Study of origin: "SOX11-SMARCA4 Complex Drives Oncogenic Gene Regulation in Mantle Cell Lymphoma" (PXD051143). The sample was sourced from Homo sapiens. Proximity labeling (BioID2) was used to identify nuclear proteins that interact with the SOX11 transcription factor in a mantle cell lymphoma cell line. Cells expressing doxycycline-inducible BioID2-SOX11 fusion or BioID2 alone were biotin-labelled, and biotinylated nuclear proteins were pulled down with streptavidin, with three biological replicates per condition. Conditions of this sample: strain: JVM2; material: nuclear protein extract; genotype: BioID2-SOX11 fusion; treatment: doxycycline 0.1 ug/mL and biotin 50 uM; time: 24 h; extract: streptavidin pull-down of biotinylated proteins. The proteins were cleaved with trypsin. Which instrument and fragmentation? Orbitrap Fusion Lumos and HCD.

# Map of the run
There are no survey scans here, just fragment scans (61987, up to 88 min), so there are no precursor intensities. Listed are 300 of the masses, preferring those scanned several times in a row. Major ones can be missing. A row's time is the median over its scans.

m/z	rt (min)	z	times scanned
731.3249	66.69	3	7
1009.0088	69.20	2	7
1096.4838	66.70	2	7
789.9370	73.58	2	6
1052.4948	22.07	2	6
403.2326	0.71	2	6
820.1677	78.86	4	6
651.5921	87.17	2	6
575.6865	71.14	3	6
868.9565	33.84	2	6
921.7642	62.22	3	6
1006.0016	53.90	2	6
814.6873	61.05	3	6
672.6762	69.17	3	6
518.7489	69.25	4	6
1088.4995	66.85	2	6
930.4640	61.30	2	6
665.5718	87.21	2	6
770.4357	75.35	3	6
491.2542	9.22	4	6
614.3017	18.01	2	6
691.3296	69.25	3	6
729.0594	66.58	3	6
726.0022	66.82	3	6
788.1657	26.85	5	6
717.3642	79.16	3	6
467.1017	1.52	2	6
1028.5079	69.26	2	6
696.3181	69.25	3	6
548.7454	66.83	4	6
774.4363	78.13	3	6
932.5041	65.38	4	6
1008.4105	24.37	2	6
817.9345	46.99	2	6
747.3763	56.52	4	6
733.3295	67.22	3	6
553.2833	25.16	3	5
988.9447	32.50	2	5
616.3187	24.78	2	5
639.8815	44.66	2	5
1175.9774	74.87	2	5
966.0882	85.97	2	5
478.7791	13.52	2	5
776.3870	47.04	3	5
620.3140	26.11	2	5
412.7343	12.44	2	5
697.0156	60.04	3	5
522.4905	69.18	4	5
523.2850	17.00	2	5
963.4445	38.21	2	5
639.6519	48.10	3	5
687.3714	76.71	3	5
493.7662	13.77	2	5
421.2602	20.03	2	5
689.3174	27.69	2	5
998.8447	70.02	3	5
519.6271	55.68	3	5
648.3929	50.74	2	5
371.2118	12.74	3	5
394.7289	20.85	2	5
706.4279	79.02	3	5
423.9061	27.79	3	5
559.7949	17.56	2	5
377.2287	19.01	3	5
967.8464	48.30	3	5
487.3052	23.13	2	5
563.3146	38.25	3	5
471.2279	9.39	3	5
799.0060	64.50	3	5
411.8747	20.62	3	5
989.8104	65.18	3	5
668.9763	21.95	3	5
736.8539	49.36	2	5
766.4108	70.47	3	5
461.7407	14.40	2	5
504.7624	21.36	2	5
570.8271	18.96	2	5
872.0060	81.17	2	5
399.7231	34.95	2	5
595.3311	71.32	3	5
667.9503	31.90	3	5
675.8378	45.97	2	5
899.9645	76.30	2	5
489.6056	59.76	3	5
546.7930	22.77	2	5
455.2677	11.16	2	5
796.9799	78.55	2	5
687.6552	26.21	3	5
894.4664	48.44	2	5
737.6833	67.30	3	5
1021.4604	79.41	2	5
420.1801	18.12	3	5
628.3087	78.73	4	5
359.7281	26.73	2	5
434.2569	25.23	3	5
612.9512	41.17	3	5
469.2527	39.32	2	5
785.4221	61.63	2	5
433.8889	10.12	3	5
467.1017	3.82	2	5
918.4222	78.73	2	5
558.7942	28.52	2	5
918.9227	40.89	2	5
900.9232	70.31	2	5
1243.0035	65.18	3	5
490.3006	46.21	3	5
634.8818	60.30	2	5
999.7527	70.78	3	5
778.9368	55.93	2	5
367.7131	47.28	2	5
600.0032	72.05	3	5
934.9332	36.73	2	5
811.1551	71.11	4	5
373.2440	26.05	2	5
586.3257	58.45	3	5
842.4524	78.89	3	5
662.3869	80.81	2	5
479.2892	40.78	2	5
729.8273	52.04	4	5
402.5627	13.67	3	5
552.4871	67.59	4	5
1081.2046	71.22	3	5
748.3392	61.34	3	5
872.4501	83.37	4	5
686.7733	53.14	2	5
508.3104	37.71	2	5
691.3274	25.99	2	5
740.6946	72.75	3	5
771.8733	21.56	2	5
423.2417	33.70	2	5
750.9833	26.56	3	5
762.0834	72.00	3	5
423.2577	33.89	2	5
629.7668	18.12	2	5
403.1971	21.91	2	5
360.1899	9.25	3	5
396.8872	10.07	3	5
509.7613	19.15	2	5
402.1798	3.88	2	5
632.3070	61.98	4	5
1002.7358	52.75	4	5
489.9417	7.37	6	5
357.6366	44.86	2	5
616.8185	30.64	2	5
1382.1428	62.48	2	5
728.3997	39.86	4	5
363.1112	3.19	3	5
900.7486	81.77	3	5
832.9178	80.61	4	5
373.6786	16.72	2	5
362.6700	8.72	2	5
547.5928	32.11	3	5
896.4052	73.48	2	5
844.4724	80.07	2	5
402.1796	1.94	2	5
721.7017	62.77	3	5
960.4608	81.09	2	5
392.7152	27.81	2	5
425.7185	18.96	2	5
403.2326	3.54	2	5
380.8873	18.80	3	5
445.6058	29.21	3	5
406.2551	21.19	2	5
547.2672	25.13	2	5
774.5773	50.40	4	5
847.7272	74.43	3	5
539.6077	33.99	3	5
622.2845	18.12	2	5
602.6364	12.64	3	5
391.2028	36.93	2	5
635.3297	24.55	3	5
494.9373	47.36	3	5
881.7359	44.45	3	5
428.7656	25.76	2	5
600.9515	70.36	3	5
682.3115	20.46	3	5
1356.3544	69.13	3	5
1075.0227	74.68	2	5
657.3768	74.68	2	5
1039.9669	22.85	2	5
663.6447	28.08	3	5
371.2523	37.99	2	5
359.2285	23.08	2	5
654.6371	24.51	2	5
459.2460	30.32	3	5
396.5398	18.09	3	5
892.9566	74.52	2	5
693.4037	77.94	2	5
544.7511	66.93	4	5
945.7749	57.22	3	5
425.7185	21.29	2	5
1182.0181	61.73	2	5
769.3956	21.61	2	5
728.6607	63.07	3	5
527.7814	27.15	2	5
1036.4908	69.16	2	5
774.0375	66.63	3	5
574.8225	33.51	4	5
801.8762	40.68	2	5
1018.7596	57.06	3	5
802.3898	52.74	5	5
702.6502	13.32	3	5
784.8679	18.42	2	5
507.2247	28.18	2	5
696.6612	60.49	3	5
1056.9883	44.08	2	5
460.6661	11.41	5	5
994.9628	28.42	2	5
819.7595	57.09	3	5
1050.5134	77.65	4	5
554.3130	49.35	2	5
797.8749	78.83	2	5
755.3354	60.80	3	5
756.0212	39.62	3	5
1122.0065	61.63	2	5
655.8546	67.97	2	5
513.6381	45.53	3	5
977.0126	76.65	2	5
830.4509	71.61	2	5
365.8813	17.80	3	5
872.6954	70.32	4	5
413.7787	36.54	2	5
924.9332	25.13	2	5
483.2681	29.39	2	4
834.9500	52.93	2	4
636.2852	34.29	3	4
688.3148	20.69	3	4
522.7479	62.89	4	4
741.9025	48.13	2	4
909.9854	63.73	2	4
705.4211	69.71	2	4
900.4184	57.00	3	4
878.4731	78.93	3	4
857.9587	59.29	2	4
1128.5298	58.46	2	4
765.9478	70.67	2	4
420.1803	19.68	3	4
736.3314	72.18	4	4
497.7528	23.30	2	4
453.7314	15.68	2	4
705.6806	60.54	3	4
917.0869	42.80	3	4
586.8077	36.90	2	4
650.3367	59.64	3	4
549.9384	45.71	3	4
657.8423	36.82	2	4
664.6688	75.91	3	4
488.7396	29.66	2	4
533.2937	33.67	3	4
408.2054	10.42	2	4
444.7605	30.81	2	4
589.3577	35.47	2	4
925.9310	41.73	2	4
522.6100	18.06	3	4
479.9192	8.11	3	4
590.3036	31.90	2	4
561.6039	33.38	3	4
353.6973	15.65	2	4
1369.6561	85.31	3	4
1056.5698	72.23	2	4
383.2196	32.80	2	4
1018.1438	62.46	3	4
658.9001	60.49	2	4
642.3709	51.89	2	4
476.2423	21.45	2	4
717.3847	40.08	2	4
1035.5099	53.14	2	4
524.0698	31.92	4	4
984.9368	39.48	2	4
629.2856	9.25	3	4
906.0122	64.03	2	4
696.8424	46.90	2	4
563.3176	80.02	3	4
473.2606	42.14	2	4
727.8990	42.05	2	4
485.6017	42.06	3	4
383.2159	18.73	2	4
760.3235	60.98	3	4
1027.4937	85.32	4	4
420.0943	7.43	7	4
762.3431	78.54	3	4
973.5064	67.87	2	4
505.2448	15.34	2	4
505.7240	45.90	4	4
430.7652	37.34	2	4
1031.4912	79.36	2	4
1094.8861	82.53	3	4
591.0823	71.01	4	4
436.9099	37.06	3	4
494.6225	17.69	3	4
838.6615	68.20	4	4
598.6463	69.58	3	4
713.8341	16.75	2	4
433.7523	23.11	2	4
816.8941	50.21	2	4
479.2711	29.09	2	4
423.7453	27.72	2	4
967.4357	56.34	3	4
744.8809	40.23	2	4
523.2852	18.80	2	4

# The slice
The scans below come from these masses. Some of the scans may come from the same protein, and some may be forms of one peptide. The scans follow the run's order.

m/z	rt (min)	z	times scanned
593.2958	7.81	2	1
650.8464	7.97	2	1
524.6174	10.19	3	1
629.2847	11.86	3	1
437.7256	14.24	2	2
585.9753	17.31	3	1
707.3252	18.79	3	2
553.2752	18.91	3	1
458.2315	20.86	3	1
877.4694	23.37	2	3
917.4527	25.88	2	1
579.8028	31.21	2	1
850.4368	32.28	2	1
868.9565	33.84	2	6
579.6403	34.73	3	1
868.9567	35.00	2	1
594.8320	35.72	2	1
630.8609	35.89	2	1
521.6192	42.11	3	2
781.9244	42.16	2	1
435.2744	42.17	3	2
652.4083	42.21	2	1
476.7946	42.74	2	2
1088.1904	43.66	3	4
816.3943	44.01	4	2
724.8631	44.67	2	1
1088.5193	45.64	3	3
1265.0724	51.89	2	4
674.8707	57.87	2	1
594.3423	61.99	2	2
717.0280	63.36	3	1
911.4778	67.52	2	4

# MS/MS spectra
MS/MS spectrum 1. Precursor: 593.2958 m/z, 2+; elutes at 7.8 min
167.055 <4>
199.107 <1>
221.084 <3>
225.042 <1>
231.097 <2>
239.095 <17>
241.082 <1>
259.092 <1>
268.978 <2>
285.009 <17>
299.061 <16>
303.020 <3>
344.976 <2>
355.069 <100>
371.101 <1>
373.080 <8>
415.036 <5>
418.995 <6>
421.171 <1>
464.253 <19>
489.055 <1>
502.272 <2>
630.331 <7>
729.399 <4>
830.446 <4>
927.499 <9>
Fragment assignments: 502.27 = y4, 630.33 = y5, 729.40 = y6, 830.45 = y7, 927.50 = y8, 464.25 = y8^2+, 259.09 = b2, 241.08 = b2-H2O, 231.10 = a2
Top hit: EEPTVQQAQR
Confidence: 0.99
Source protein: Lethal(3)malignant brain tumor-like protein 3 (L3MBTL3, Q96JM7)

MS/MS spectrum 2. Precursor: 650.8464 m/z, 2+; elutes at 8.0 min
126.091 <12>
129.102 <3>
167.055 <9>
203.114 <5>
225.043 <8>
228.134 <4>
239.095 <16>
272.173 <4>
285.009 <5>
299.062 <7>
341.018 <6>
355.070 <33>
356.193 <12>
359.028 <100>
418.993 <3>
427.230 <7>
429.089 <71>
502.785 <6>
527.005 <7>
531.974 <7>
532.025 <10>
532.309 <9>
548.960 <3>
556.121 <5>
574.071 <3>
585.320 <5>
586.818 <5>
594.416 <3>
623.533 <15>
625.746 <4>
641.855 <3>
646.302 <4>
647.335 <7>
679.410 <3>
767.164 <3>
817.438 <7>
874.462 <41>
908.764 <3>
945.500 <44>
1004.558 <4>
Fragment assignments: no ion series assigned
Top hit: unassigned

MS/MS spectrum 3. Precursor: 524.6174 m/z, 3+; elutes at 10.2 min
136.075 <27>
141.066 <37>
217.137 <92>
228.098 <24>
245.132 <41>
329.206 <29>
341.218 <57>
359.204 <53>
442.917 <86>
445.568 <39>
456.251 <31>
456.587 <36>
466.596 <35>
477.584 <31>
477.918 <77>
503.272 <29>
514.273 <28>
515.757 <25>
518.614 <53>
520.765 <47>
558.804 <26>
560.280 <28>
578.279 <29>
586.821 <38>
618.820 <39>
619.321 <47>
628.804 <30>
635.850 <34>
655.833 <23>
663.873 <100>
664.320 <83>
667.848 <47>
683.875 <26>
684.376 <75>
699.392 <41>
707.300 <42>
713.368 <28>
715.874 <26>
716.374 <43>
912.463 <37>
Fragment assignments: 359.20 = y3, 329.21 = y6^2+, 558.80 = y10^2+, 663.87 = y12^2+, 442.92 = y12^3+, 699.39 = y13^2+, 466.60 = y13^3+, 228.10 = b3-H2O, 518.61 = p-H2O^3+
Top hit: SSAPLKSEDLGKPSR
Confidence: 0.90
Source protein: Histone-lysine N-methyltransferase SETD2 (SETD2, Q9BYW2)

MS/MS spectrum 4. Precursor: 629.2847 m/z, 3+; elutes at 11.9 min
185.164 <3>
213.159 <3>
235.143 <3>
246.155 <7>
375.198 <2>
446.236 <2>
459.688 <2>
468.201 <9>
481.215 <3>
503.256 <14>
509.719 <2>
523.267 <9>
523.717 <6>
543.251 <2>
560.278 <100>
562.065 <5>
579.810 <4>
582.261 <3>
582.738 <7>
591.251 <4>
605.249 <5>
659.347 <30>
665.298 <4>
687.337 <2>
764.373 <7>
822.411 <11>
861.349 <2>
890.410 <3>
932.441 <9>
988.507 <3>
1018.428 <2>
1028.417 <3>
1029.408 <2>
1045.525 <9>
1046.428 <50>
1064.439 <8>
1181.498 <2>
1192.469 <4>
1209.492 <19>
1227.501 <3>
Fragment assignments: no ion series assigned
Top hit: unassigned

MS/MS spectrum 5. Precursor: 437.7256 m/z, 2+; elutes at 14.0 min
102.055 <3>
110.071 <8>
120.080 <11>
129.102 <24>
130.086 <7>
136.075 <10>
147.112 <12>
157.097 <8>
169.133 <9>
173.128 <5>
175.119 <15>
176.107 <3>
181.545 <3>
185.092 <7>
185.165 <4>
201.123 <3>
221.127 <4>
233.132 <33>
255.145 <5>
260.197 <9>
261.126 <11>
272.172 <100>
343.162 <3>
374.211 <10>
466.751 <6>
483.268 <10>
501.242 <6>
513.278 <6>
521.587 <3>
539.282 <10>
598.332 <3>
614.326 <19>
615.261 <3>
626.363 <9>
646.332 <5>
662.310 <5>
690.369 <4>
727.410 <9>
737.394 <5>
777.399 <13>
Fragment assignments: 175.12 = y1, 272.17 = y2, 501.24 = y4, 614.33 = y5, 727.41 = y6, 261.13 = b2, 374.21 = b3, 255.15 = y2-NH3, 539.28 = b5-CH4SO, 233.13 = a2, 343.16 = internal IND
Top hit: M(ox)IINDPR
Confidence: 0.99
Source protein: Pre-mRNA-processing factor 40 homolog A (PRPF40A, O75400)

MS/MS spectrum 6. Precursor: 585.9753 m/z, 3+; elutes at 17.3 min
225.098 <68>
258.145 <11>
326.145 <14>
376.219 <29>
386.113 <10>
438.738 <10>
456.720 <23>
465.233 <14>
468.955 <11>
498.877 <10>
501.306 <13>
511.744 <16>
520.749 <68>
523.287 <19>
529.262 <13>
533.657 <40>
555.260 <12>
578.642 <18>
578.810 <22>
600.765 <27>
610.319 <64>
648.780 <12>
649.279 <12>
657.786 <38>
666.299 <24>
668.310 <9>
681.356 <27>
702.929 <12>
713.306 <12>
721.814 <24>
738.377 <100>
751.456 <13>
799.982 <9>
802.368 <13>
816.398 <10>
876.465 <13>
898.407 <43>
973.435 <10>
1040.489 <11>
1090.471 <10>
Fragment assignments: 876.47 = y9, 438.74 = y9^2+
Top hit: AAAAAATAPPSPGPAQPGPR
Confidence: 0.60
Competing matches: WVRYIGRSGIYETR (prob. 0.05)
The evidence is split between these peptides.
Source protein: Sterile alpha motif domain-containing protein 1 (SAMD1, Q6SPF0), if the peptide is right
Another precursor seems to contribute: SHTGERPFQC(cam)NQC(cam)GASFTQK (4+), giving 225.10 = b2, 326.15 = b3, 376.22 = y3, 523.29 = y4, 610.32 = y5, 668.31 = b6, 681.36 = y6, 738.38 = y7, 898.41 = y8, 1040.49 = b9

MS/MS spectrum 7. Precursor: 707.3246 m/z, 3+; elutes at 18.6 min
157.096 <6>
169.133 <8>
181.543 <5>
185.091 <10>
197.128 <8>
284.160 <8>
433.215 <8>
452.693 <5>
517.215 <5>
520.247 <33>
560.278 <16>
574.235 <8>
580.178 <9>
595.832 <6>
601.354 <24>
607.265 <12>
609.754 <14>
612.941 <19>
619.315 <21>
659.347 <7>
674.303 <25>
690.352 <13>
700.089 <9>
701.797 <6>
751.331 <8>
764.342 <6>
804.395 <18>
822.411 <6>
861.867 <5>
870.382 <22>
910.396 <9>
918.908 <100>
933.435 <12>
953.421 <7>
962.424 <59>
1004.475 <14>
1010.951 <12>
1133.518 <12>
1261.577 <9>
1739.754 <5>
Fragment assignments: 433.22 = y4, 520.25 = y5, 619.32 = y6, 690.35 = y7, 804.40 = y8, 933.44 = y9, 1004.48 = y10, 1133.52 = y11, 1261.58 = y12, 764.34 = y14^2+, 1739.75 = y16, 870.38 = y16^2+, 918.91 = y17^2+, 612.94 = y17^3+, 962.42 = y18^2+, 1010.95 = y19^2+, 674.30 = y19^3+, 197.13 = b2, 284.16 = b3, 751.33 = b14^2+, 861.87 = y16-NH3^2+, 910.40 = y17-NH3^2+, 953.42 = y18-H2O^2+, 169.13 = a2, 157.10 = internal PS-CO, 185.09 = internal PS
Top hit: VPSPPDEHQEAENAVSSGNR
Confidence: 0.99
Source protein: Nucleolar and spindle-associated protein 1 (NUSAP1, Q9BXS6)

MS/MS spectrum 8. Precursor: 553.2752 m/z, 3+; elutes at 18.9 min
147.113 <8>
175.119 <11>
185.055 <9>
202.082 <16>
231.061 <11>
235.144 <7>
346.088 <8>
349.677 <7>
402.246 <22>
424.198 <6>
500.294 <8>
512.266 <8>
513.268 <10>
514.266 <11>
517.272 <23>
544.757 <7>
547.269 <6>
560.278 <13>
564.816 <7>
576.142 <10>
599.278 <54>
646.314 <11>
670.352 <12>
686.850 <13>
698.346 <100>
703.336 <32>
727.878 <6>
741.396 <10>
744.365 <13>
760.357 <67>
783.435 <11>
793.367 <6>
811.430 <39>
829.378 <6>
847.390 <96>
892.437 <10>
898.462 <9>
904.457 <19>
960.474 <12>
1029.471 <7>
Fragment assignments: 175.12 = y1, 402.25 = y4, 517.27 = y5, 646.31 = y6, 703.34 = y7, 760.36 = y8, 847.39 = y9, 424.20 = y9^2+, 960.47 = y10, 599.28 = b5, 698.35 = b6, 349.68 = b6^2+, 811.43 = b7, 898.46 = b8, 829.38 = y9-H2O, 670.35 = a6, 783.44 = a7, 547.27 = p-H2O^3+, 202.08 = internal SGG
Top hit: ERSPEVLSGGEDGAVR
Confidence: 0.99
Source protein: THO complex subunit 6 (THOC6, Q86W42)

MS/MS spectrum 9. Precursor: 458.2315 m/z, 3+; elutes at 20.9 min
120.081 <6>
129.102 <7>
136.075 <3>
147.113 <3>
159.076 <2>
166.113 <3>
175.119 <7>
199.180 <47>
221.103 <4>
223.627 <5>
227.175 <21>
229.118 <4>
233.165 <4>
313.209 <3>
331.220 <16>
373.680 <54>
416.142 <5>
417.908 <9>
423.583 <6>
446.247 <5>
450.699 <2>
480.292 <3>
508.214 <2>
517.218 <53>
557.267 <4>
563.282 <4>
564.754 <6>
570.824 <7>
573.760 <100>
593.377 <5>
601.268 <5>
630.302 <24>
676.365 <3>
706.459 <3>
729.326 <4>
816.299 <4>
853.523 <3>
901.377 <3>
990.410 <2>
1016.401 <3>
Fragment assignments: 175.12 = y1, 331.22 = y2, 166.11 = y2^2+, 446.25 = y3, 223.63 = y3^2+, 373.68 = y7^2+, 517.22 = y10^2+, 573.76 = y11^2+, 630.30 = y12^2+, 227.18 = b2, 313.21 = y2-H2O, 601.27 = y5-NH3, 729.33 = y7-NH3, 901.38 = y9-NH3, 450.70 = y9-H2O^2+, 1016.40 = y10-NH3, 508.21 = y10-H2O^2+, 564.75 = y11-H2O^2+, 199.18 = a2, 229.12 = internal ID
Top hit: LLIDGDGAGDDRR
Confidence: 0.99
Source protein: THO complex subunit 7 (THOC7, Q6I9Y2)

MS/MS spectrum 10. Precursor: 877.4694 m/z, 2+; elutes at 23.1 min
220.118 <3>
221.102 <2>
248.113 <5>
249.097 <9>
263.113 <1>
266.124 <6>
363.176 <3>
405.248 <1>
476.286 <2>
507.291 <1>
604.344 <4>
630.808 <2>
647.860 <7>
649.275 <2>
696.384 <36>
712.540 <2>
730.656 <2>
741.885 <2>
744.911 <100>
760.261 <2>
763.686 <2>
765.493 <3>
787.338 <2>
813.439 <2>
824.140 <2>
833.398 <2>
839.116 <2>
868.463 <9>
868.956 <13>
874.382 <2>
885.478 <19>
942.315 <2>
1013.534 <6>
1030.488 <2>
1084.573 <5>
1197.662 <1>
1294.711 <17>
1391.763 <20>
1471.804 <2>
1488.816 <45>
Fragment assignments: 885.48 = y9, 1013.53 = y10, 1084.57 = y11, 1197.66 = y12, 1294.71 = y13, 647.86 = y13^2+, 1391.76 = y14, 696.38 = y14^2+, 1488.82 = y15, 744.91 = y15^2+, 813.44 = y16^2+, 266.12 = b2, 363.18 = b3, 248.11 = b2-H2O, 249.10 = b2-NH3, 868.46 = p-H2O^2+, 868.96 = p-NH3^2+, 405.25 = internal PPPL, 476.29 = internal PPPLA, 507.29 = internal PPLAQ, 604.34 = internal PPPLAQ
Top hit: QHPPPLAQPALSPASSR
Confidence: 0.99
Source protein: Transcription factor SOX-11 (SOX11, P35716)

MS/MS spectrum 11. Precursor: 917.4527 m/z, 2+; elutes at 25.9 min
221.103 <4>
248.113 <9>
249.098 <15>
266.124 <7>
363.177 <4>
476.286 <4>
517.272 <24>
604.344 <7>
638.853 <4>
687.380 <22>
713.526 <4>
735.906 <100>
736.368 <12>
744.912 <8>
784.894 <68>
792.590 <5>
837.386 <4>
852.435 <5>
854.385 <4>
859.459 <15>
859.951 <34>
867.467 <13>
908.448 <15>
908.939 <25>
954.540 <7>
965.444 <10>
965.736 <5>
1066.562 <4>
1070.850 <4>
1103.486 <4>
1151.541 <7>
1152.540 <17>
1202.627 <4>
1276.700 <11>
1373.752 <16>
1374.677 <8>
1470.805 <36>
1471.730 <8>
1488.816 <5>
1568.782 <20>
Compared with scan 10, the neutral mass is about 79.97 Da heavier. Shared peaks include that scan's b2 and b3. Shifted by that mass, divided by the ion's charge: that scan's y9 to 965.44, y13 to 1374.68, y14 to 1471.73, y14^2+ to 736.37, y15 to 1568.78.
Fragment assignments: 517.27 = y5, 965.44 = y9, 1374.68 = y13, 1471.73 = y14, 736.37 = y14^2+, 1568.78 = y15, 784.89 = y15^2+, 266.12 = b2, 363.18 = b3, 867.47 = y9-H3PO4, 1066.56 = y11-H3PO4, 1276.70 = y13-H3PO4, 638.85 = y13-H3PO4^2+, 1373.75 = y14-H3PO4, 687.38 = y14-H3PO4^2+, 1470.81 = y15-H3PO4, 735.91 = y15-H3PO4^2+, 248.11 = b2-H2O, 249.10 = b2-NH3, 852.44 = b8-NH3, 908.45 = p-H2O^2+, 908.94 = p-NH3^2+, 476.29 = internal PPPLA, 604.34 = internal PPPLAQ
Top hit: QHPPPLAQPALS(ph)PASSR
Confidence: 0.85
Source protein: Transcription factor SOX-11 (SOX11, P35716)

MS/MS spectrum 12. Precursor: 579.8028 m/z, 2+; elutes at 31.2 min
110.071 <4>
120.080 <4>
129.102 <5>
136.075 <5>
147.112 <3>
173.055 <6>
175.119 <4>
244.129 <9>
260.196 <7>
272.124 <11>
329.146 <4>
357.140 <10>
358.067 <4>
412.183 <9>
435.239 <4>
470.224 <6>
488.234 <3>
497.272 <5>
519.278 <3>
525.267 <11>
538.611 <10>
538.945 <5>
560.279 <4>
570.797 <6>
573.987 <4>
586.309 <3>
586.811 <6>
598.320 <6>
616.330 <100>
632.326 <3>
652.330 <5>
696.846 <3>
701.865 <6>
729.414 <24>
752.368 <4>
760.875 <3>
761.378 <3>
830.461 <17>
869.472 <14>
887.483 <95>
Fragment assignments: 147.11 = y1, 260.20 = y2, 519.28 = y5, 616.33 = y6, 729.41 = y7, 830.46 = y8, 887.48 = y9, 173.06 = b2, 272.12 = b3, 329.15 = b4, 129.10 = y1-H2O, 598.32 = y6-H2O, 869.47 = y9-H2O, 435.24 = y9-H2O^2+, 412.18 = b5-H2O, 525.27 = b6-H2O, 244.13 = a3, 570.80 = p-H2O^2+, 357.14 = internal PGSD, 470.22 = internal PGSDL
Top hit: DGVGTLPGSDLK
Confidence: 0.99
Source protein: Lethal(3)malignant brain tumor-like protein 3 (L3MBTL3, Q96JM7)

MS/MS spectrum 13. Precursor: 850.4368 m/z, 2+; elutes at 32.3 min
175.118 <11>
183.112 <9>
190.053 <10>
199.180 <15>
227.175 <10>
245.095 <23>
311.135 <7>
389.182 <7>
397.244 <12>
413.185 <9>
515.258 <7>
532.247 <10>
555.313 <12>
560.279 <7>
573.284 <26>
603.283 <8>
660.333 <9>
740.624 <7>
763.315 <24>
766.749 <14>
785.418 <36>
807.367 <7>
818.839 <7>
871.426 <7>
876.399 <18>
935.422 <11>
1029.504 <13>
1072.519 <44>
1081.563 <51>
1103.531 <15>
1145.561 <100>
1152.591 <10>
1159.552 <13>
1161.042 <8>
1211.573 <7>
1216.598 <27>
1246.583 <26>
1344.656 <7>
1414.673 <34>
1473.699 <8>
Fragment assignments: 175.12 = y1, 660.33 = y6, 807.37 = y7, 935.42 = y8, 1145.56 = y10, 573.28 = y10^2+, 1216.60 = y11, 1344.66 = y12, 1473.70 = y13, 227.18 = b2, 555.31 = b5, 871.43 = y8-CH4SO, 1081.56 = y10-CH4SO, 199.18 = a2, 389.18 = internal IQM(ox)
Top hit: LIEQAPIQM(ox)GEEAVR
Confidence: 0.99
Source protein: Telomere-associated protein RIF1 (RIF1, Q5UIP0)

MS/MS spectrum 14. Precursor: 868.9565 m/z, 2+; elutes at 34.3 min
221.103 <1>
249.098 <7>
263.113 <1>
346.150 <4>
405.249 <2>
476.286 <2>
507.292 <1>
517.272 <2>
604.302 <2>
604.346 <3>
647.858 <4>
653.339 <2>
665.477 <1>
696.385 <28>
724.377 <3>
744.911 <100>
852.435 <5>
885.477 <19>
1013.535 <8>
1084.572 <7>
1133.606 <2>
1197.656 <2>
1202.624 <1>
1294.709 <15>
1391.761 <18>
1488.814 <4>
Relative to scan 10, the neutral mass is about 17.03 Da lighter. Recurring here: scan 10's y11, y12, y13, y13^2+, y14, y14^2+, y15 and y15^2+. Shifted by that mass: scan 10's b2 to 249.10, b3 to 346.15.
Fragment assignments: 517.27 = y5, 604.30 = y6, 885.48 = y9, 1013.54 = y10, 1084.57 = y11, 1197.66 = y12, 1294.71 = y13, 647.86 = y13^2+, 1391.76 = y14, 696.39 = y14^2+, 1488.81 = y15, 744.91 = y15^2+, 249.10 = b2, 346.15 = b3, 653.34 = b6, 724.38 = b7, 852.44 = b8, 1133.61 = b11, 1202.62 = b12-H2O, 221.10 = a2, 405.25 = internal PPPL, 476.29 = internal PPPLA, 507.29 = internal PPLAQ, 604.35 = internal PPPLAQ
Top hit: (pyro)-QHPPPLAQPALSPASSR
Confidence: 0.99
Source protein: Transcription factor SOX-11 (SOX11, P35716)

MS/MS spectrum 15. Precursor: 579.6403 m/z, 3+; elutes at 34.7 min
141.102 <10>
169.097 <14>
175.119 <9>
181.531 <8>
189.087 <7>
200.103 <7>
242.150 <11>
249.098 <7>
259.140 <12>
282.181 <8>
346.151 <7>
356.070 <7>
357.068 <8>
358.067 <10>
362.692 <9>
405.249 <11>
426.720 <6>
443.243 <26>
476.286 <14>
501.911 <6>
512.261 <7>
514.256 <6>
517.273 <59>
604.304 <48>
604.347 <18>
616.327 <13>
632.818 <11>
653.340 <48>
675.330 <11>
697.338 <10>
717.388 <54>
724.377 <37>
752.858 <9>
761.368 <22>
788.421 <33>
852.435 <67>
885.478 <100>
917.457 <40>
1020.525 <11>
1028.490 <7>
The same neutral mass as scan 14, at another charge and at about the same time. The peaks in common include scan 14's b2, b3, b6, b7, b8, y5, y6 and y9.
Fragment assignments: 175.12 = y1, 517.27 = y5, 259.14 = y5^2+, 604.30 = y6, 717.39 = y7, 788.42 = y8, 885.48 = y9, 443.24 = y9^2+, 249.10 = b2, 346.15 = b3, 653.34 = b6, 724.38 = b7, 362.69 = b7^2+, 852.44 = b8, 426.72 = b8^2+, 1020.53 = b10, 141.10 = internal PA-CO, 169.10 = internal PA, 200.10 = internal AQ, 282.18 = internal PLA, 405.25 = internal PPPL, 476.29 = internal PPPLA, 604.35 = internal PPPLAQ
Top hit: (pyro)-QHPPPLAQPALSPASSR
Confidence: 0.99
Source protein: Transcription factor SOX-11 (SOX11, P35716)

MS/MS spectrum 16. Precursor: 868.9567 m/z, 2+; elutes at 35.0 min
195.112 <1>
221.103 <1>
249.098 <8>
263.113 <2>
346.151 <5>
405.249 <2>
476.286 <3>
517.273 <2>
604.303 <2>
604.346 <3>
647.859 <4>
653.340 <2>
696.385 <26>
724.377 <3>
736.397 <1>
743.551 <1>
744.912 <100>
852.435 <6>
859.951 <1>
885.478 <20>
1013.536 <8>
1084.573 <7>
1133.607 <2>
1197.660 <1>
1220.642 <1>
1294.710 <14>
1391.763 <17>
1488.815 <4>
Same neutral mass as scan 15, in a different charge state and at about the same time. The peaks in common include scan 15's b2, b3, b6, b7, b8, y5, y6 and y9.
Fragment assignments: 517.27 = y5, 604.30 = y6, 885.48 = y9, 1013.54 = y10, 1084.57 = y11, 1197.66 = y12, 1294.71 = y13, 647.86 = y13^2+, 1391.76 = y14, 696.39 = y14^2+, 1488.82 = y15, 744.91 = y15^2+, 249.10 = b2, 346.15 = b3, 653.34 = b6, 724.38 = b7, 852.44 = b8, 1133.61 = b11, 1220.64 = b12, 736.40 = y15-NH3^2+, 221.10 = a2, 859.95 = p-H2O^2+, 195.11 = internal PP, 405.25 = internal PPPL, 476.29 = internal PPPLA, 604.35 = internal PPPLAQ
Top hit: (pyro)-QHPPPLAQPALSPASSR
Confidence: 0.99
Source protein: Transcription factor SOX-11 (SOX11, P35716)

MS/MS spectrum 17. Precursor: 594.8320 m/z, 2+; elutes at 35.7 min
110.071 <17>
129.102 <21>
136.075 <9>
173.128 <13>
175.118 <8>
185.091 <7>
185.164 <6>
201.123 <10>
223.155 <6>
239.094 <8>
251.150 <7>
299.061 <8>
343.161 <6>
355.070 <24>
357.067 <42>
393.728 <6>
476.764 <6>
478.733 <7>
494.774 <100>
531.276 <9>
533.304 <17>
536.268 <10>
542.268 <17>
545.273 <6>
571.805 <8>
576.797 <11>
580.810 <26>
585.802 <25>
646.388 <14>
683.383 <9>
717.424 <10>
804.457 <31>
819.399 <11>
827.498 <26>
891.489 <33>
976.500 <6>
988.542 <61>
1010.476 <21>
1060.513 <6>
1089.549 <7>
Fragment assignments: 175.12 = y1, 533.30 = y5, 646.39 = y6, 717.42 = y7, 804.46 = y8, 891.49 = y9, 988.54 = y10, 494.77 = y10^2+, 201.12 = b2, 393.73 = y8-H2O^2+, 173.13 = a2, 185.09 = internal PS, 343.16 = internal PSSA
Top hit: VTPSSAISSIAR
Confidence: 0.99
Source protein: Enhancer of polycomb homolog 2 (EPC2, Q52LR7)

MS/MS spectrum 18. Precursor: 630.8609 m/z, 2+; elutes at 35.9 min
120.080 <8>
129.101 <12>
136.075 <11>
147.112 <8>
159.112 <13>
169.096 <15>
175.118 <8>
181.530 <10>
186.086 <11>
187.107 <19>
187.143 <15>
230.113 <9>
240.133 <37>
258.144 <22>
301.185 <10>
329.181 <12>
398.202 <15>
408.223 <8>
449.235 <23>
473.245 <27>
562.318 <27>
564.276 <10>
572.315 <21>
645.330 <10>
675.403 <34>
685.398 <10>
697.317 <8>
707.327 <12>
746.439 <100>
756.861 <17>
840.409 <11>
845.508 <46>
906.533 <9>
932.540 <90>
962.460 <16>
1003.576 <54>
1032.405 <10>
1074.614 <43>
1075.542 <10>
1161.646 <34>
Fragment assignments: 147.11 = y1, 449.24 = y4, 562.32 = y5, 675.40 = y6, 746.44 = y7, 845.51 = y8, 932.54 = y9, 1003.58 = y10, 1074.61 = y11, 1161.65 = y12, 187.11 = b2, 258.14 = b3, 329.18 = b4, 129.10 = y1-H2O, 572.32 = y12-H2O^2+, 169.10 = b2-H2O, 240.13 = b3-H2O, 398.20 = b5-H2O, 159.11 = a2, 301.19 = a4, 230.11 = internal SAA
Top hit: VSAASVALLNTSK
Confidence: 0.99
Source protein: Enhancer of polycomb homolog 2 (EPC2, Q52LR7)

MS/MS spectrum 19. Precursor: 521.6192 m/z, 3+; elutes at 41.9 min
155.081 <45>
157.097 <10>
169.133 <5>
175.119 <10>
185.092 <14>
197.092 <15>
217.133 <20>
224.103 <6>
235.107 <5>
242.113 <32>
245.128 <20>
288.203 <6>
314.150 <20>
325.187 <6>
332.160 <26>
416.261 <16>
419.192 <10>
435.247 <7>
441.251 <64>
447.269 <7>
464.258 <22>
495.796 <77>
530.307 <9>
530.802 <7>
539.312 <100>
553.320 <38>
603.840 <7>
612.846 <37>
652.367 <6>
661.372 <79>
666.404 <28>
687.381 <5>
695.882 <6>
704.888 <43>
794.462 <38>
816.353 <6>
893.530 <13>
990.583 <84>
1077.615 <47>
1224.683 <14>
Fragment assignments: 175.12 = y1, 288.20 = y2, 416.26 = y3, 553.32 = y4, 666.40 = y5, 794.46 = y6, 893.53 = y7, 447.27 = y7^2+, 990.58 = y8, 495.80 = y8^2+, 1077.62 = y9, 539.31 = y9^2+, 1224.68 = y10, 612.85 = y10^2+, 661.37 = y11^2+, 441.25 = y11^3+, 704.89 = y12^2+, 155.08 = b2, 242.11 = b3, 530.31 = y9-H2O^2+, 530.80 = y9-NH3^2+, 603.84 = y10-H2O^2+, 652.37 = y11-H2O^2+, 695.88 = y12-H2O^2+, 224.10 = b3-H2O, 157.10 = internal PS-CO, 185.09 = internal PS, 217.13 = internal PF-CO, 235.11 = internal FS, 245.13 = internal PF, 314.15 = internal SPF-H2O, 325.19 = internal PVQ, 332.16 = internal SPF, 419.19 = internal SPFS
Top hit: GPSPFSPVQLHQLR
Confidence: 0.99
Source protein: SWI/SNF-related matrix-associated actin-dependent regulator of chromatin subfamily A member 2 (SMARCA2, P51531)

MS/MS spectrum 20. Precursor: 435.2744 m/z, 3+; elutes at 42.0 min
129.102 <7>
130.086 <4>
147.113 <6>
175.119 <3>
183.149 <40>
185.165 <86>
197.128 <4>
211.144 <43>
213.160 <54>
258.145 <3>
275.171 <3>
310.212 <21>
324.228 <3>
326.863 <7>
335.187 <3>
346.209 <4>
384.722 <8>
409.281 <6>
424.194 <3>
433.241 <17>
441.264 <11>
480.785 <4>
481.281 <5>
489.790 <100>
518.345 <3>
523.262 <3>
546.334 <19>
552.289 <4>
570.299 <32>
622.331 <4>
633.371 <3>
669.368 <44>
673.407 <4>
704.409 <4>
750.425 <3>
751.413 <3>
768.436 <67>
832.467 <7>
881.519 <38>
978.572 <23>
Fragment assignments: 147.11 = y1, 275.17 = y2, 346.21 = y3, 433.24 = y4, 570.30 = y5, 669.37 = y6, 335.19 = y6^2+, 768.44 = y7, 384.72 = y7^2+, 881.52 = y8, 441.26 = y8^2+, 978.57 = y9, 489.79 = y9^2+, 326.86 = y9^3+, 546.33 = y10^2+, 213.16 = b2, 129.10 = y1-H2O, 130.09 = y1-NH3, 258.15 = y2-NH3, 552.29 = y5-H2O, 750.43 = y7-H2O, 751.41 = y7-NH3, 480.79 = y9-H2O^2+, 481.28 = y9-NH3^2+, 185.17 = a2, 183.15 = internal IP-CO, 211.14 = internal IP, 310.21 = internal VIP, 324.23 = internal IPL, 409.28 = internal PLVV, 424.19 = internal HSAQ, 633.37 = internal PLVVHS
Top hit: LVIPLVVHSAQK
Confidence: 0.99
Source protein: Telomere-associated protein RIF1 (RIF1, Q5UIP0)

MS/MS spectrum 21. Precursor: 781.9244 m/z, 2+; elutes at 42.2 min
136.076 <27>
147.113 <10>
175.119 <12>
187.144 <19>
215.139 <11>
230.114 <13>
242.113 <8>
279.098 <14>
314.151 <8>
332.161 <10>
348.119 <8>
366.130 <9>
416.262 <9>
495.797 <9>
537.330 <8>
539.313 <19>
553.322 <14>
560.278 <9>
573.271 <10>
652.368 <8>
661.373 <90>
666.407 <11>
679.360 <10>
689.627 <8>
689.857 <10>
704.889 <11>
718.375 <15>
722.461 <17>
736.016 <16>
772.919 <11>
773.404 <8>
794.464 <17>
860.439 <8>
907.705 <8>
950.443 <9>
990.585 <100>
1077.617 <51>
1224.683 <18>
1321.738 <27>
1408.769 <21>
Same neutral mass as scan 19, in a different charge state and at about the same time. Shared peaks include that scan's y6, y8, y8^2+, y9, y9^2+, y10, y11^2+ and y12^2+.
Fragment assignments: 175.12 = y1, 416.26 = y3, 553.32 = y4, 666.41 = y5, 794.46 = y6, 990.59 = y8, 495.80 = y8^2+, 1077.62 = y9, 539.31 = y9^2+, 1224.68 = y10, 1321.74 = y11, 661.37 = y11^2+, 1408.77 = y12, 704.89 = y12^2+, 242.11 = b3, 573.27 = b6, 652.37 = y11-H2O^2+, 772.92 = p-H2O^2+, 314.15 = internal SPF-H2O, 332.16 = internal SPF
Top hit: GPSPFSPVQLHQLR
Confidence: 0.99
Source protein: SWI/SNF-related matrix-associated actin-dependent regulator of chromatin subfamily A member 2 (SMARCA2, P51531)

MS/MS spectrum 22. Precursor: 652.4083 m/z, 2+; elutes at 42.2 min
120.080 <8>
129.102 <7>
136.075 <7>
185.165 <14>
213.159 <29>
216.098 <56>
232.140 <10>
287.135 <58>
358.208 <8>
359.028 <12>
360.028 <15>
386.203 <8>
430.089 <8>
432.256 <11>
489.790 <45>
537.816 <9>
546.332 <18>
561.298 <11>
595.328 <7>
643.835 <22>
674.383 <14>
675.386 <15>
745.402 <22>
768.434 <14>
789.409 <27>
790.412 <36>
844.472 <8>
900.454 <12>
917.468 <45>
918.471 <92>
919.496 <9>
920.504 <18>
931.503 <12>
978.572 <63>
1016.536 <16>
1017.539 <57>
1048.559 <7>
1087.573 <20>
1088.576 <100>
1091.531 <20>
Same neutral mass as scan 20, in a different charge state and at about the same time. The peaks in common include scan 20's b2, y7, y9, y9^2+ and y10^2+.
Fragment assignments: 768.43 = y7, 978.57 = y9, 489.79 = y9^2+, 546.33 = y10^2+, 213.16 = b2, 129.10 = y1-H2O, 432.26 = y8-H2O^2+, 537.82 = y10-NH3^2+, 185.17 = a2
Top hit: LVIPLVVHSAQK
Confidence: 0.90
Source protein: Telomere-associated protein RIF1 (RIF1, Q5UIP0)
Another precursor seems to contribute: SQAVQDLESLGR (2+), giving 216.10 = b2, 232.14 = y2, 287.14 = b3, 386.20 = b4, 561.30 = y5, 674.38 = y6, 789.41 = y7, 917.47 = y8, 1016.54 = y9, 1087.57 = y10

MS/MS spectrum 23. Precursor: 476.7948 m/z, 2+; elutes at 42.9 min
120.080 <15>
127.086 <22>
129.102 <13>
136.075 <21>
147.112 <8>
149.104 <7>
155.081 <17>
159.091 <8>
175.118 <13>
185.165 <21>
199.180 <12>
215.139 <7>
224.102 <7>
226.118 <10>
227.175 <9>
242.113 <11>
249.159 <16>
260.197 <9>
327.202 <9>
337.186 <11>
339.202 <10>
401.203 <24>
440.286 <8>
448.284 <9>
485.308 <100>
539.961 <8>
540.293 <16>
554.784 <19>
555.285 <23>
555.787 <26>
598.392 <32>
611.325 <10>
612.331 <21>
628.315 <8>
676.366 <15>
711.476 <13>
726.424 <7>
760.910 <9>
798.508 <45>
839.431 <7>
Fragment assignments: 147.11 = y1, 260.20 = y2, 485.31 = y4, 598.39 = y5, 711.48 = y6, 798.51 = y7, 448.28 = y8^2+, 155.08 = b2, 242.11 = b3, 129.10 = y1-H2O, 224.10 = b3-H2O, 337.19 = b4-H2O, 676.37 = b7-NH3, 127.09 = a2, 199.18 = internal LI-CO, 226.12 = internal PQ, 227.18 = internal LI, 339.20 = internal IPQ
Top hit: GPSLIPQIK
Confidence: 0.99
Source protein: Enhancer of polycomb homolog 2 (EPC2, Q52LR7)

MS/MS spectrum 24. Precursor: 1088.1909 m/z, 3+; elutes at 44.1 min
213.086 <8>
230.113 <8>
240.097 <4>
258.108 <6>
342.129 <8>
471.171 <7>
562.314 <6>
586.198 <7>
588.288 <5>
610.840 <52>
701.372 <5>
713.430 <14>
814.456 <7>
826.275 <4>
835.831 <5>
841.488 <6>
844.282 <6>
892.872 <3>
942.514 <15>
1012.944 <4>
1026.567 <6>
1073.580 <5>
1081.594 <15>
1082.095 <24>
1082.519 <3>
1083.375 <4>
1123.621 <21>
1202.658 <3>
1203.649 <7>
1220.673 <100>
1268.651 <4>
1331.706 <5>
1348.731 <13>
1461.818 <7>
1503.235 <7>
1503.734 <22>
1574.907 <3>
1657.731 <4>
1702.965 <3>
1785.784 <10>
Fragment assignments: 713.43 = y6, 841.49 = y7, 1026.57 = y9, 1123.62 = y10, 562.31 = y10^2+, 1220.67 = y11, 610.84 = y11^2+, 1348.73 = y12, 1461.82 = y13, 1574.91 = y14, 1702.97 = y15, 1081.59 = y19^2+, 1503.24 = y26^2+, 258.11 = b2, 1202.66 = y11-H2O, 1203.65 = y11-NH3, 1331.71 = y12-NH3, 240.10 = b2-H2O, 826.28 = b7-NH3, 1083.38 = b9-H2O, 835.83 = b14-H2O^2+, 892.87 = b15-NH3^2+, 1012.94 = b17-H2O^2+, 230.11 = a2, 1082.52 = p-NH3^3+, 213.09 = internal PD, 342.13 = internal EPD, 471.17 = internal EPDE, 586.20 = internal PDEED, 588.29 = internal PPHQQ, 701.37 = internal PPHQQL, 1082.10 = y19^2+ isotope, 1503.73 = y26^2+ isotope
Top hit: QEPDEEDEEPPHQQLLQPPGQQPSQLLR
Confidence: 0.90
Source protein: Transcription factor SOX-11 (SOX11, P35716)

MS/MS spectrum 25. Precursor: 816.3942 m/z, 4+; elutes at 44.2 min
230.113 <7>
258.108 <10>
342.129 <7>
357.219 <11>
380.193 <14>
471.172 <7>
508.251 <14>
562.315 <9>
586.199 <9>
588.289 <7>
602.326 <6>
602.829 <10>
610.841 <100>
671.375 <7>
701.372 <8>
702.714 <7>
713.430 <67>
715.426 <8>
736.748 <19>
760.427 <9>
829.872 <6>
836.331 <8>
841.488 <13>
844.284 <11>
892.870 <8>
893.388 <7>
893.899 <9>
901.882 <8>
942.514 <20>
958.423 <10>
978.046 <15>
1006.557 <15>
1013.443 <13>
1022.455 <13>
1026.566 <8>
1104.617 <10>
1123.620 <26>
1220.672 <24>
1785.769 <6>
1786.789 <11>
Same neutral mass as scan 24, at another charge and at about the same time. Recurring here: that scan's b2, y6, y7, y9, y10, y10^2+, y11 and y11^2+.
Fragment assignments: 713.43 = y6, 357.22 = y6^2+, 841.49 = y7, 1026.57 = y9, 1123.62 = y10, 562.32 = y10^2+, 1220.67 = y11, 610.84 = y11^2+, 258.11 = b2, 602.33 = y11-NH3^2+, 892.87 = b15-NH3^2+, 1013.44 = b17-NH3^2+, 230.11 = a2, 342.13 = internal EPD, 380.19 = internal QPPG, 471.17 = internal EPDE, 508.25 = internal PPGQQ, 586.20 = internal PDEED, 588.29 = internal PPHQQ, 701.37 = internal PPHQQL
Top hit: QEPDEEDEEPPHQQLLQPPGQQPSQLLR
Confidence: 0.60
Source protein: Transcription factor SOX-11 (SOX11, P35716), if the peptide is right

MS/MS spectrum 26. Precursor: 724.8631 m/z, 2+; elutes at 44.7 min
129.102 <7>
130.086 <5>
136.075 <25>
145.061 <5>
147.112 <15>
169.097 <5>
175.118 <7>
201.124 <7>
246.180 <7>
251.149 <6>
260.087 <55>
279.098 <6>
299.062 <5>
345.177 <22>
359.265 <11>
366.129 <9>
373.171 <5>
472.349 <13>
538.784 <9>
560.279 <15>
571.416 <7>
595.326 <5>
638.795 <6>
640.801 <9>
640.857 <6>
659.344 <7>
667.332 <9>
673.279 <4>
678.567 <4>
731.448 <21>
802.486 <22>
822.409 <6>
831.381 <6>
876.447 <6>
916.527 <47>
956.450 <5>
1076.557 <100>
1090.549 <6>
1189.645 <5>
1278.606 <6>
Fragment assignments: 147.11 = y1, 246.18 = y2, 359.27 = y3, 472.35 = y4, 571.42 = y5, 731.45 = y6, 802.49 = y7, 916.53 = y8, 1076.56 = y9, 538.78 = y9^2+, 1189.65 = y10, 595.33 = y10^2+, 145.06 = b2, 260.09 = b3, 373.17 = b4, 129.10 = y1-H2O, 130.09 = y1-NH3, 345.18 = a4
Top hit: SGDIC(cam)NAC(cam)VLLVK
Confidence: 0.99
Source protein: SIN3-HDAC complex-associated factor (SINHCAF, Q9NP50)

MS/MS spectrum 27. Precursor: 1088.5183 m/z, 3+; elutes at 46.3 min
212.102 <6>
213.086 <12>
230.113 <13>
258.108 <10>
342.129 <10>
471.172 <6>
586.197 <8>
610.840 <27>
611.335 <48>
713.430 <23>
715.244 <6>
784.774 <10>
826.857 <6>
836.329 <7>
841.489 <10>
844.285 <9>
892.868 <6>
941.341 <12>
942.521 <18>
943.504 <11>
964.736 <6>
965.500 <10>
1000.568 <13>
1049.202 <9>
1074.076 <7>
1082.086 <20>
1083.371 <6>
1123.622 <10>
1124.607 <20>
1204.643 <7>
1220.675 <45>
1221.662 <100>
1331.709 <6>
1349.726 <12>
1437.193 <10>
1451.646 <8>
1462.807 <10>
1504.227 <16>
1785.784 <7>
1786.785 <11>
Against scan 24, the neutral mass is about 0.98 Da heavier. Shared peaks include that scan's b2, y6 and y7. Moved by the same mass, divided by the ion's charge: that scan's y10 to 1124.61, y11 to 1221.66, y11^2+ to 611.34, y12 to 1349.73, y13 to 1462.81.
Fragment assignments: 713.43 = y6, 841.49 = y7, 1124.61 = y10, 1221.66 = y11, 611.34 = y11^2+, 1349.73 = y12, 1462.81 = y13, 1082.09 = y19^2+, 258.11 = b2, 1204.64 = y11-NH3, 1331.71 = y12-H2O, 1083.37 = b9-H2O, 836.33 = b14-NH3^2+, 892.87 = b15-NH3^2+, 230.11 = a2, 213.09 = internal PD, 342.13 = internal EPD, 471.17 = internal EPDE, 586.20 = internal PDEED, 715.24 = internal PDEEDE
Top hit: QEPDEEDEEPPHQQLLQPPGQ(deam)QPSQLLR
Confidence: 0.75
Competing matches: QEPDEEDEEPPHQQLLQ(deam)PPGQQPSQLLR (prob. 0.05)
The site of the modification is ambiguous.
Source protein: Transcription factor SOX-11 (SOX11, P35716)

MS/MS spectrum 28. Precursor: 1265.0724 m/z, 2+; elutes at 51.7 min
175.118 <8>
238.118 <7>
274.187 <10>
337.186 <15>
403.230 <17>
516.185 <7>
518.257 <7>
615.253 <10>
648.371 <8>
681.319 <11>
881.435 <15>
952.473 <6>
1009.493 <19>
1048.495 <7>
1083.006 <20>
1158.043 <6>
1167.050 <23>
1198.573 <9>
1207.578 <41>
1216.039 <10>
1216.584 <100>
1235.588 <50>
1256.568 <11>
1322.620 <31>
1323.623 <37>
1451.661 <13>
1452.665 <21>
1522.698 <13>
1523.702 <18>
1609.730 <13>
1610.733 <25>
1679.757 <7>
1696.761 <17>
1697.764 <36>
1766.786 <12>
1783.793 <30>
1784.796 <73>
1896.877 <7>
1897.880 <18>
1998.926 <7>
Fragment assignments: 175.12 = y1, 274.19 = y2, 403.23 = y3, 518.26 = y4, 681.32 = y5, 881.44 = y7, 952.47 = y8, 1009.49 = y9, 1235.59 = y11, 1322.62 = y12, 1451.66 = y13, 1522.70 = y14, 1609.73 = y15, 1696.76 = y16, 1783.79 = y17, 1896.88 = y18, 337.19 = b4-H3PO4, 615.25 = b6-H2O, 648.37 = b7-H3PO4, 1256.57 = p-NH3^2+, 1323.62 = y12 isotope, 1452.67 = y13 isotope, 1523.70 = y14 isotope, 1610.73 = y15 isotope
Top hit: VPAS(ph)PTLSSSAESPEGASLYDEVR
Confidence: 0.90
Source protein: Transcription factor SOX-11 (SOX11, P35716)

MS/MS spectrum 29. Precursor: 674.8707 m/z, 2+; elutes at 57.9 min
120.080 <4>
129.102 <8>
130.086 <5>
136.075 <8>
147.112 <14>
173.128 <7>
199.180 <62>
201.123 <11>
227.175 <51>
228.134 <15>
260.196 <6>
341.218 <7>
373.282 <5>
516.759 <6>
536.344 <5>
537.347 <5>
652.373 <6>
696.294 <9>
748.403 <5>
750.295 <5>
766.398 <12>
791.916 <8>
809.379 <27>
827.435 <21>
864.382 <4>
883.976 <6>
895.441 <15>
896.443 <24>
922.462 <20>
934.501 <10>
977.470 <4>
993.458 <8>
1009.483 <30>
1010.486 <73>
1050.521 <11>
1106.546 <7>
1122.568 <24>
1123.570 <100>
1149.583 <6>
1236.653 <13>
Fragment assignments: 147.11 = y1, 260.20 = y2, 373.28 = y3, 536.34 = y4, 766.40 = y6, 895.44 = y7, 1009.48 = y8, 1122.57 = y9, 227.18 = b2, 129.10 = y1-H2O, 130.09 = y1-NH3, 199.18 = a2, 341.22 = internal LLN, 136.08 = immonium Y
Top hit: LLLNEDDYLIK
Confidence: 0.99
Source protein: Enhancer of polycomb homolog 2 (EPC2, Q52LR7)

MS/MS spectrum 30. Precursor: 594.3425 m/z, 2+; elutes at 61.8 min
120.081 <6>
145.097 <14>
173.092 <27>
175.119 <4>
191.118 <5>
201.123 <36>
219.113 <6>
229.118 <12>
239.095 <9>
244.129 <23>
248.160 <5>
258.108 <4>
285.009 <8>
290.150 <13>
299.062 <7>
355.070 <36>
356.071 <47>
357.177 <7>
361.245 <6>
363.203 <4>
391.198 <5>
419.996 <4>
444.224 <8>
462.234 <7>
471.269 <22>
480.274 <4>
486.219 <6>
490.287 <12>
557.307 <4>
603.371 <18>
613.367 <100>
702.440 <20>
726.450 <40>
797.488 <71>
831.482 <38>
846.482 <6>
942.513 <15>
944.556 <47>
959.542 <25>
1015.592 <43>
Fragment assignments: 175.12 = y1, 613.37 = y5, 726.45 = y6, 797.49 = y7, 944.56 = y8, 1015.59 = y9, 173.09 = b2, 244.13 = b3, 391.20 = b4, 462.23 = b5, 444.22 = b5-H2O, 557.31 = b6-H2O, 145.10 = a2, 363.20 = a4, 191.12 = internal AF-CO, 219.11 = internal AF, 290.15 = internal AAF, 120.08 = immonium F
Top hit: TAAFALPVLER
Confidence: 0.99
Source protein: Probable ATP-dependent RNA helicase DDX27 (DDX27, Q96GQ7)
Another precursor seems to contribute: DLQEVIELTK (2+), giving 229.12 = b2, 248.16 = y2, 357.18 = b3, 361.25 = y3, 486.22 = b4, 490.29 = y4, 603.37 = y5, 702.44 = y6, 831.48 = y7, 959.54 = y8

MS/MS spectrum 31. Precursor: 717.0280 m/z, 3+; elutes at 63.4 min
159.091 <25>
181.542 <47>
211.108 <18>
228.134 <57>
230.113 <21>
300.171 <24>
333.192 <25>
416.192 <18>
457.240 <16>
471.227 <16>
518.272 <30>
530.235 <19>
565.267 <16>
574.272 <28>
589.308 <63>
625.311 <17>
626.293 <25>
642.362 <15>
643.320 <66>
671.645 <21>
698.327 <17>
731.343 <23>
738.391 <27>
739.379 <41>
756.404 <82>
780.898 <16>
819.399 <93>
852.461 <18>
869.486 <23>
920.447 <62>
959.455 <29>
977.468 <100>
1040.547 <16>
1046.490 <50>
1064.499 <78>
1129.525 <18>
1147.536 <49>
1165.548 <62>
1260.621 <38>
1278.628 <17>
Fragment assignments: 471.23 = y9^2+, 228.13 = b2, 211.11 = b2-NH3
Top hit: VQQLKETGHVSGPDGQNPEK selected as M+1
Confidence: 0.35
Source protein: Fanconi anemia group I protein (FANCI, Q9NVI1), if the peptide is right

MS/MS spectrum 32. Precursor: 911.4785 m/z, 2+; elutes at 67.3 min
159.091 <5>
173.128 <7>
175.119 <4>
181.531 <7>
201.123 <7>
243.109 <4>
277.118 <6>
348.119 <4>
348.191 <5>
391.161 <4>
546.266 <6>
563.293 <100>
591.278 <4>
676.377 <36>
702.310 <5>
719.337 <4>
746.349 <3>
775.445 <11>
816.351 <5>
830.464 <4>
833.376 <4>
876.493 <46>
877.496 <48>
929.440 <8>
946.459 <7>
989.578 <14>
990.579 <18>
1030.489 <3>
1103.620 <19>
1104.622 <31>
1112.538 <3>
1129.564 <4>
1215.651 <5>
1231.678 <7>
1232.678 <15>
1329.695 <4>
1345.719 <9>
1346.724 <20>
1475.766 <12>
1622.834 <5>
Fragment assignments: 175.12 = y1, 563.29 = y5, 676.38 = y6, 775.45 = y7, 876.49 = y8, 989.58 = y9, 1103.62 = y10, 1231.68 = y11, 1345.72 = y12, 201.12 = b2, 348.19 = b3, 591.28 = b5, 719.34 = b6, 833.38 = b7, 946.46 = b8, 546.27 = y5-NH3, 702.31 = b6-NH3, 816.35 = b7-NH3, 929.44 = b8-NH3, 1030.49 = b9-NH3, 173.13 = a2, 243.11 = internal NQ, 277.12 = internal FE, 391.16 = internal FEN, 877.50 = y8 isotope
Top hit: SLFENQNITVIPSGFR
Confidence: 0.99
Source protein: Lethal(3)malignant brain tumor-like protein 3 (L3MBTL3, Q96JM7)

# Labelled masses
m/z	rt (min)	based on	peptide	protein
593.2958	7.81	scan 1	EEPTVQQAQR	L3MBTL3
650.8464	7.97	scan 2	not assigned	-
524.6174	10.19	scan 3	SSAPLKSEDLGKPSR	SETD2
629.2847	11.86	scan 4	not assigned	-
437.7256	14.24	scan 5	M(ox)IINDPR	PRPF40A
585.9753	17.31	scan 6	AAAAAATAPPSPGPAQPGPR (uncertain)	SAMD1, if the peptide is right
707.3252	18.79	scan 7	VPSPPDEHQEAENAVSSGNR	NUSAP1
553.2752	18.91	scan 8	ERSPEVLSGGEDGAVR	THOC6
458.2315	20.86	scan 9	LLIDGDGAGDDRR	THOC7
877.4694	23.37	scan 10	QHPPPLAQPALSPASSR	SOX11
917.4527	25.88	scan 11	QHPPPLAQPALS(ph)PASSR	SOX11
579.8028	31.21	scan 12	DGVGTLPGSDLK	L3MBTL3
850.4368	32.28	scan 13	LIEQAPIQM(ox)GEEAVR	RIF1
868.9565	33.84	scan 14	(pyro)-QHPPPLAQPALSPASSR	SOX11
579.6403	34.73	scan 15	(pyro)-QHPPPLAQPALSPASSR	SOX11
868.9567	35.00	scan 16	(pyro)-QHPPPLAQPALSPASSR	SOX11
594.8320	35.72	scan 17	VTPSSAISSIAR	EPC2
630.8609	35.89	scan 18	VSAASVALLNTSK	EPC2
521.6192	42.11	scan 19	GPSPFSPVQLHQLR	SMARCA2
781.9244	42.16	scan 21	GPSPFSPVQLHQLR	SMARCA2
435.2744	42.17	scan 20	LVIPLVVHSAQK	RIF1
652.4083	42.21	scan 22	LVIPLVVHSAQK	RIF1
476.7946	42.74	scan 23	GPSLIPQIK	EPC2
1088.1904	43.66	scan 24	QEPDEEDEEPPHQQLLQPPGQQPSQLLR	SOX11
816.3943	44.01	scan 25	QEPDEEDEEPPHQQLLQPPGQQPSQLLR (uncertain)	SOX11, if the peptide is right
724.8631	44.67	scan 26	SGDIC(cam)NAC(cam)VLLVK	SINHCAF
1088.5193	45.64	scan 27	QEPDEEDEEPPHQQLLQPPGQ(deam)QPSQLLR (site uncertain)	SOX11
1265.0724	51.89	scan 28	VPAS(ph)PTLSSSAESPEGASLYDEVR	SOX11
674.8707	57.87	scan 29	LLLNEDDYLIK	EPC2
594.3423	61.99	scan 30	TAAFALPVLER	DDX27
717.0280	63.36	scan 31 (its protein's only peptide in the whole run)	VQQLKETGHVSGPDGQNPEK selected as M+1 (only a guess)	FANCI, if the peptide is right (rests on one peptide)
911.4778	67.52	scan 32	SLFENQNITVIPSGFR	L3MBTL3

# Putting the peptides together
- Scans 1, 12 and 32: 3 peptides of Lethal(3)malignant brain tumor-like protein 3 (L3MBTL3, Q96JM7). These scans cover residues 23-34, 357-372 and 659-668 of its 780 residues.
- Scans 10, 11, 14, 15, 16, 24, 27 and 28: 3 peptides of Transcription factor SOX-11 (SOX11, P35716). These scans cover residues 241-268, 275-298 and 321-337 of its 441 residues. Scan 25 may belong here too.
- Scans 13, 20 and 22: 2 peptides of Telomere-associated protein RIF1 (RIF1, Q5UIP0). These scans cover residues 169-183 and 187-198 of its 2472 residues.
- Scans 17, 18, 23 and 29: 4 peptides of Enhancer of polycomb homolog 2 (EPC2, Q52LR7). These scans cover residues 162-172, 187-195, 557-569 and 773-784 of its 807 residues.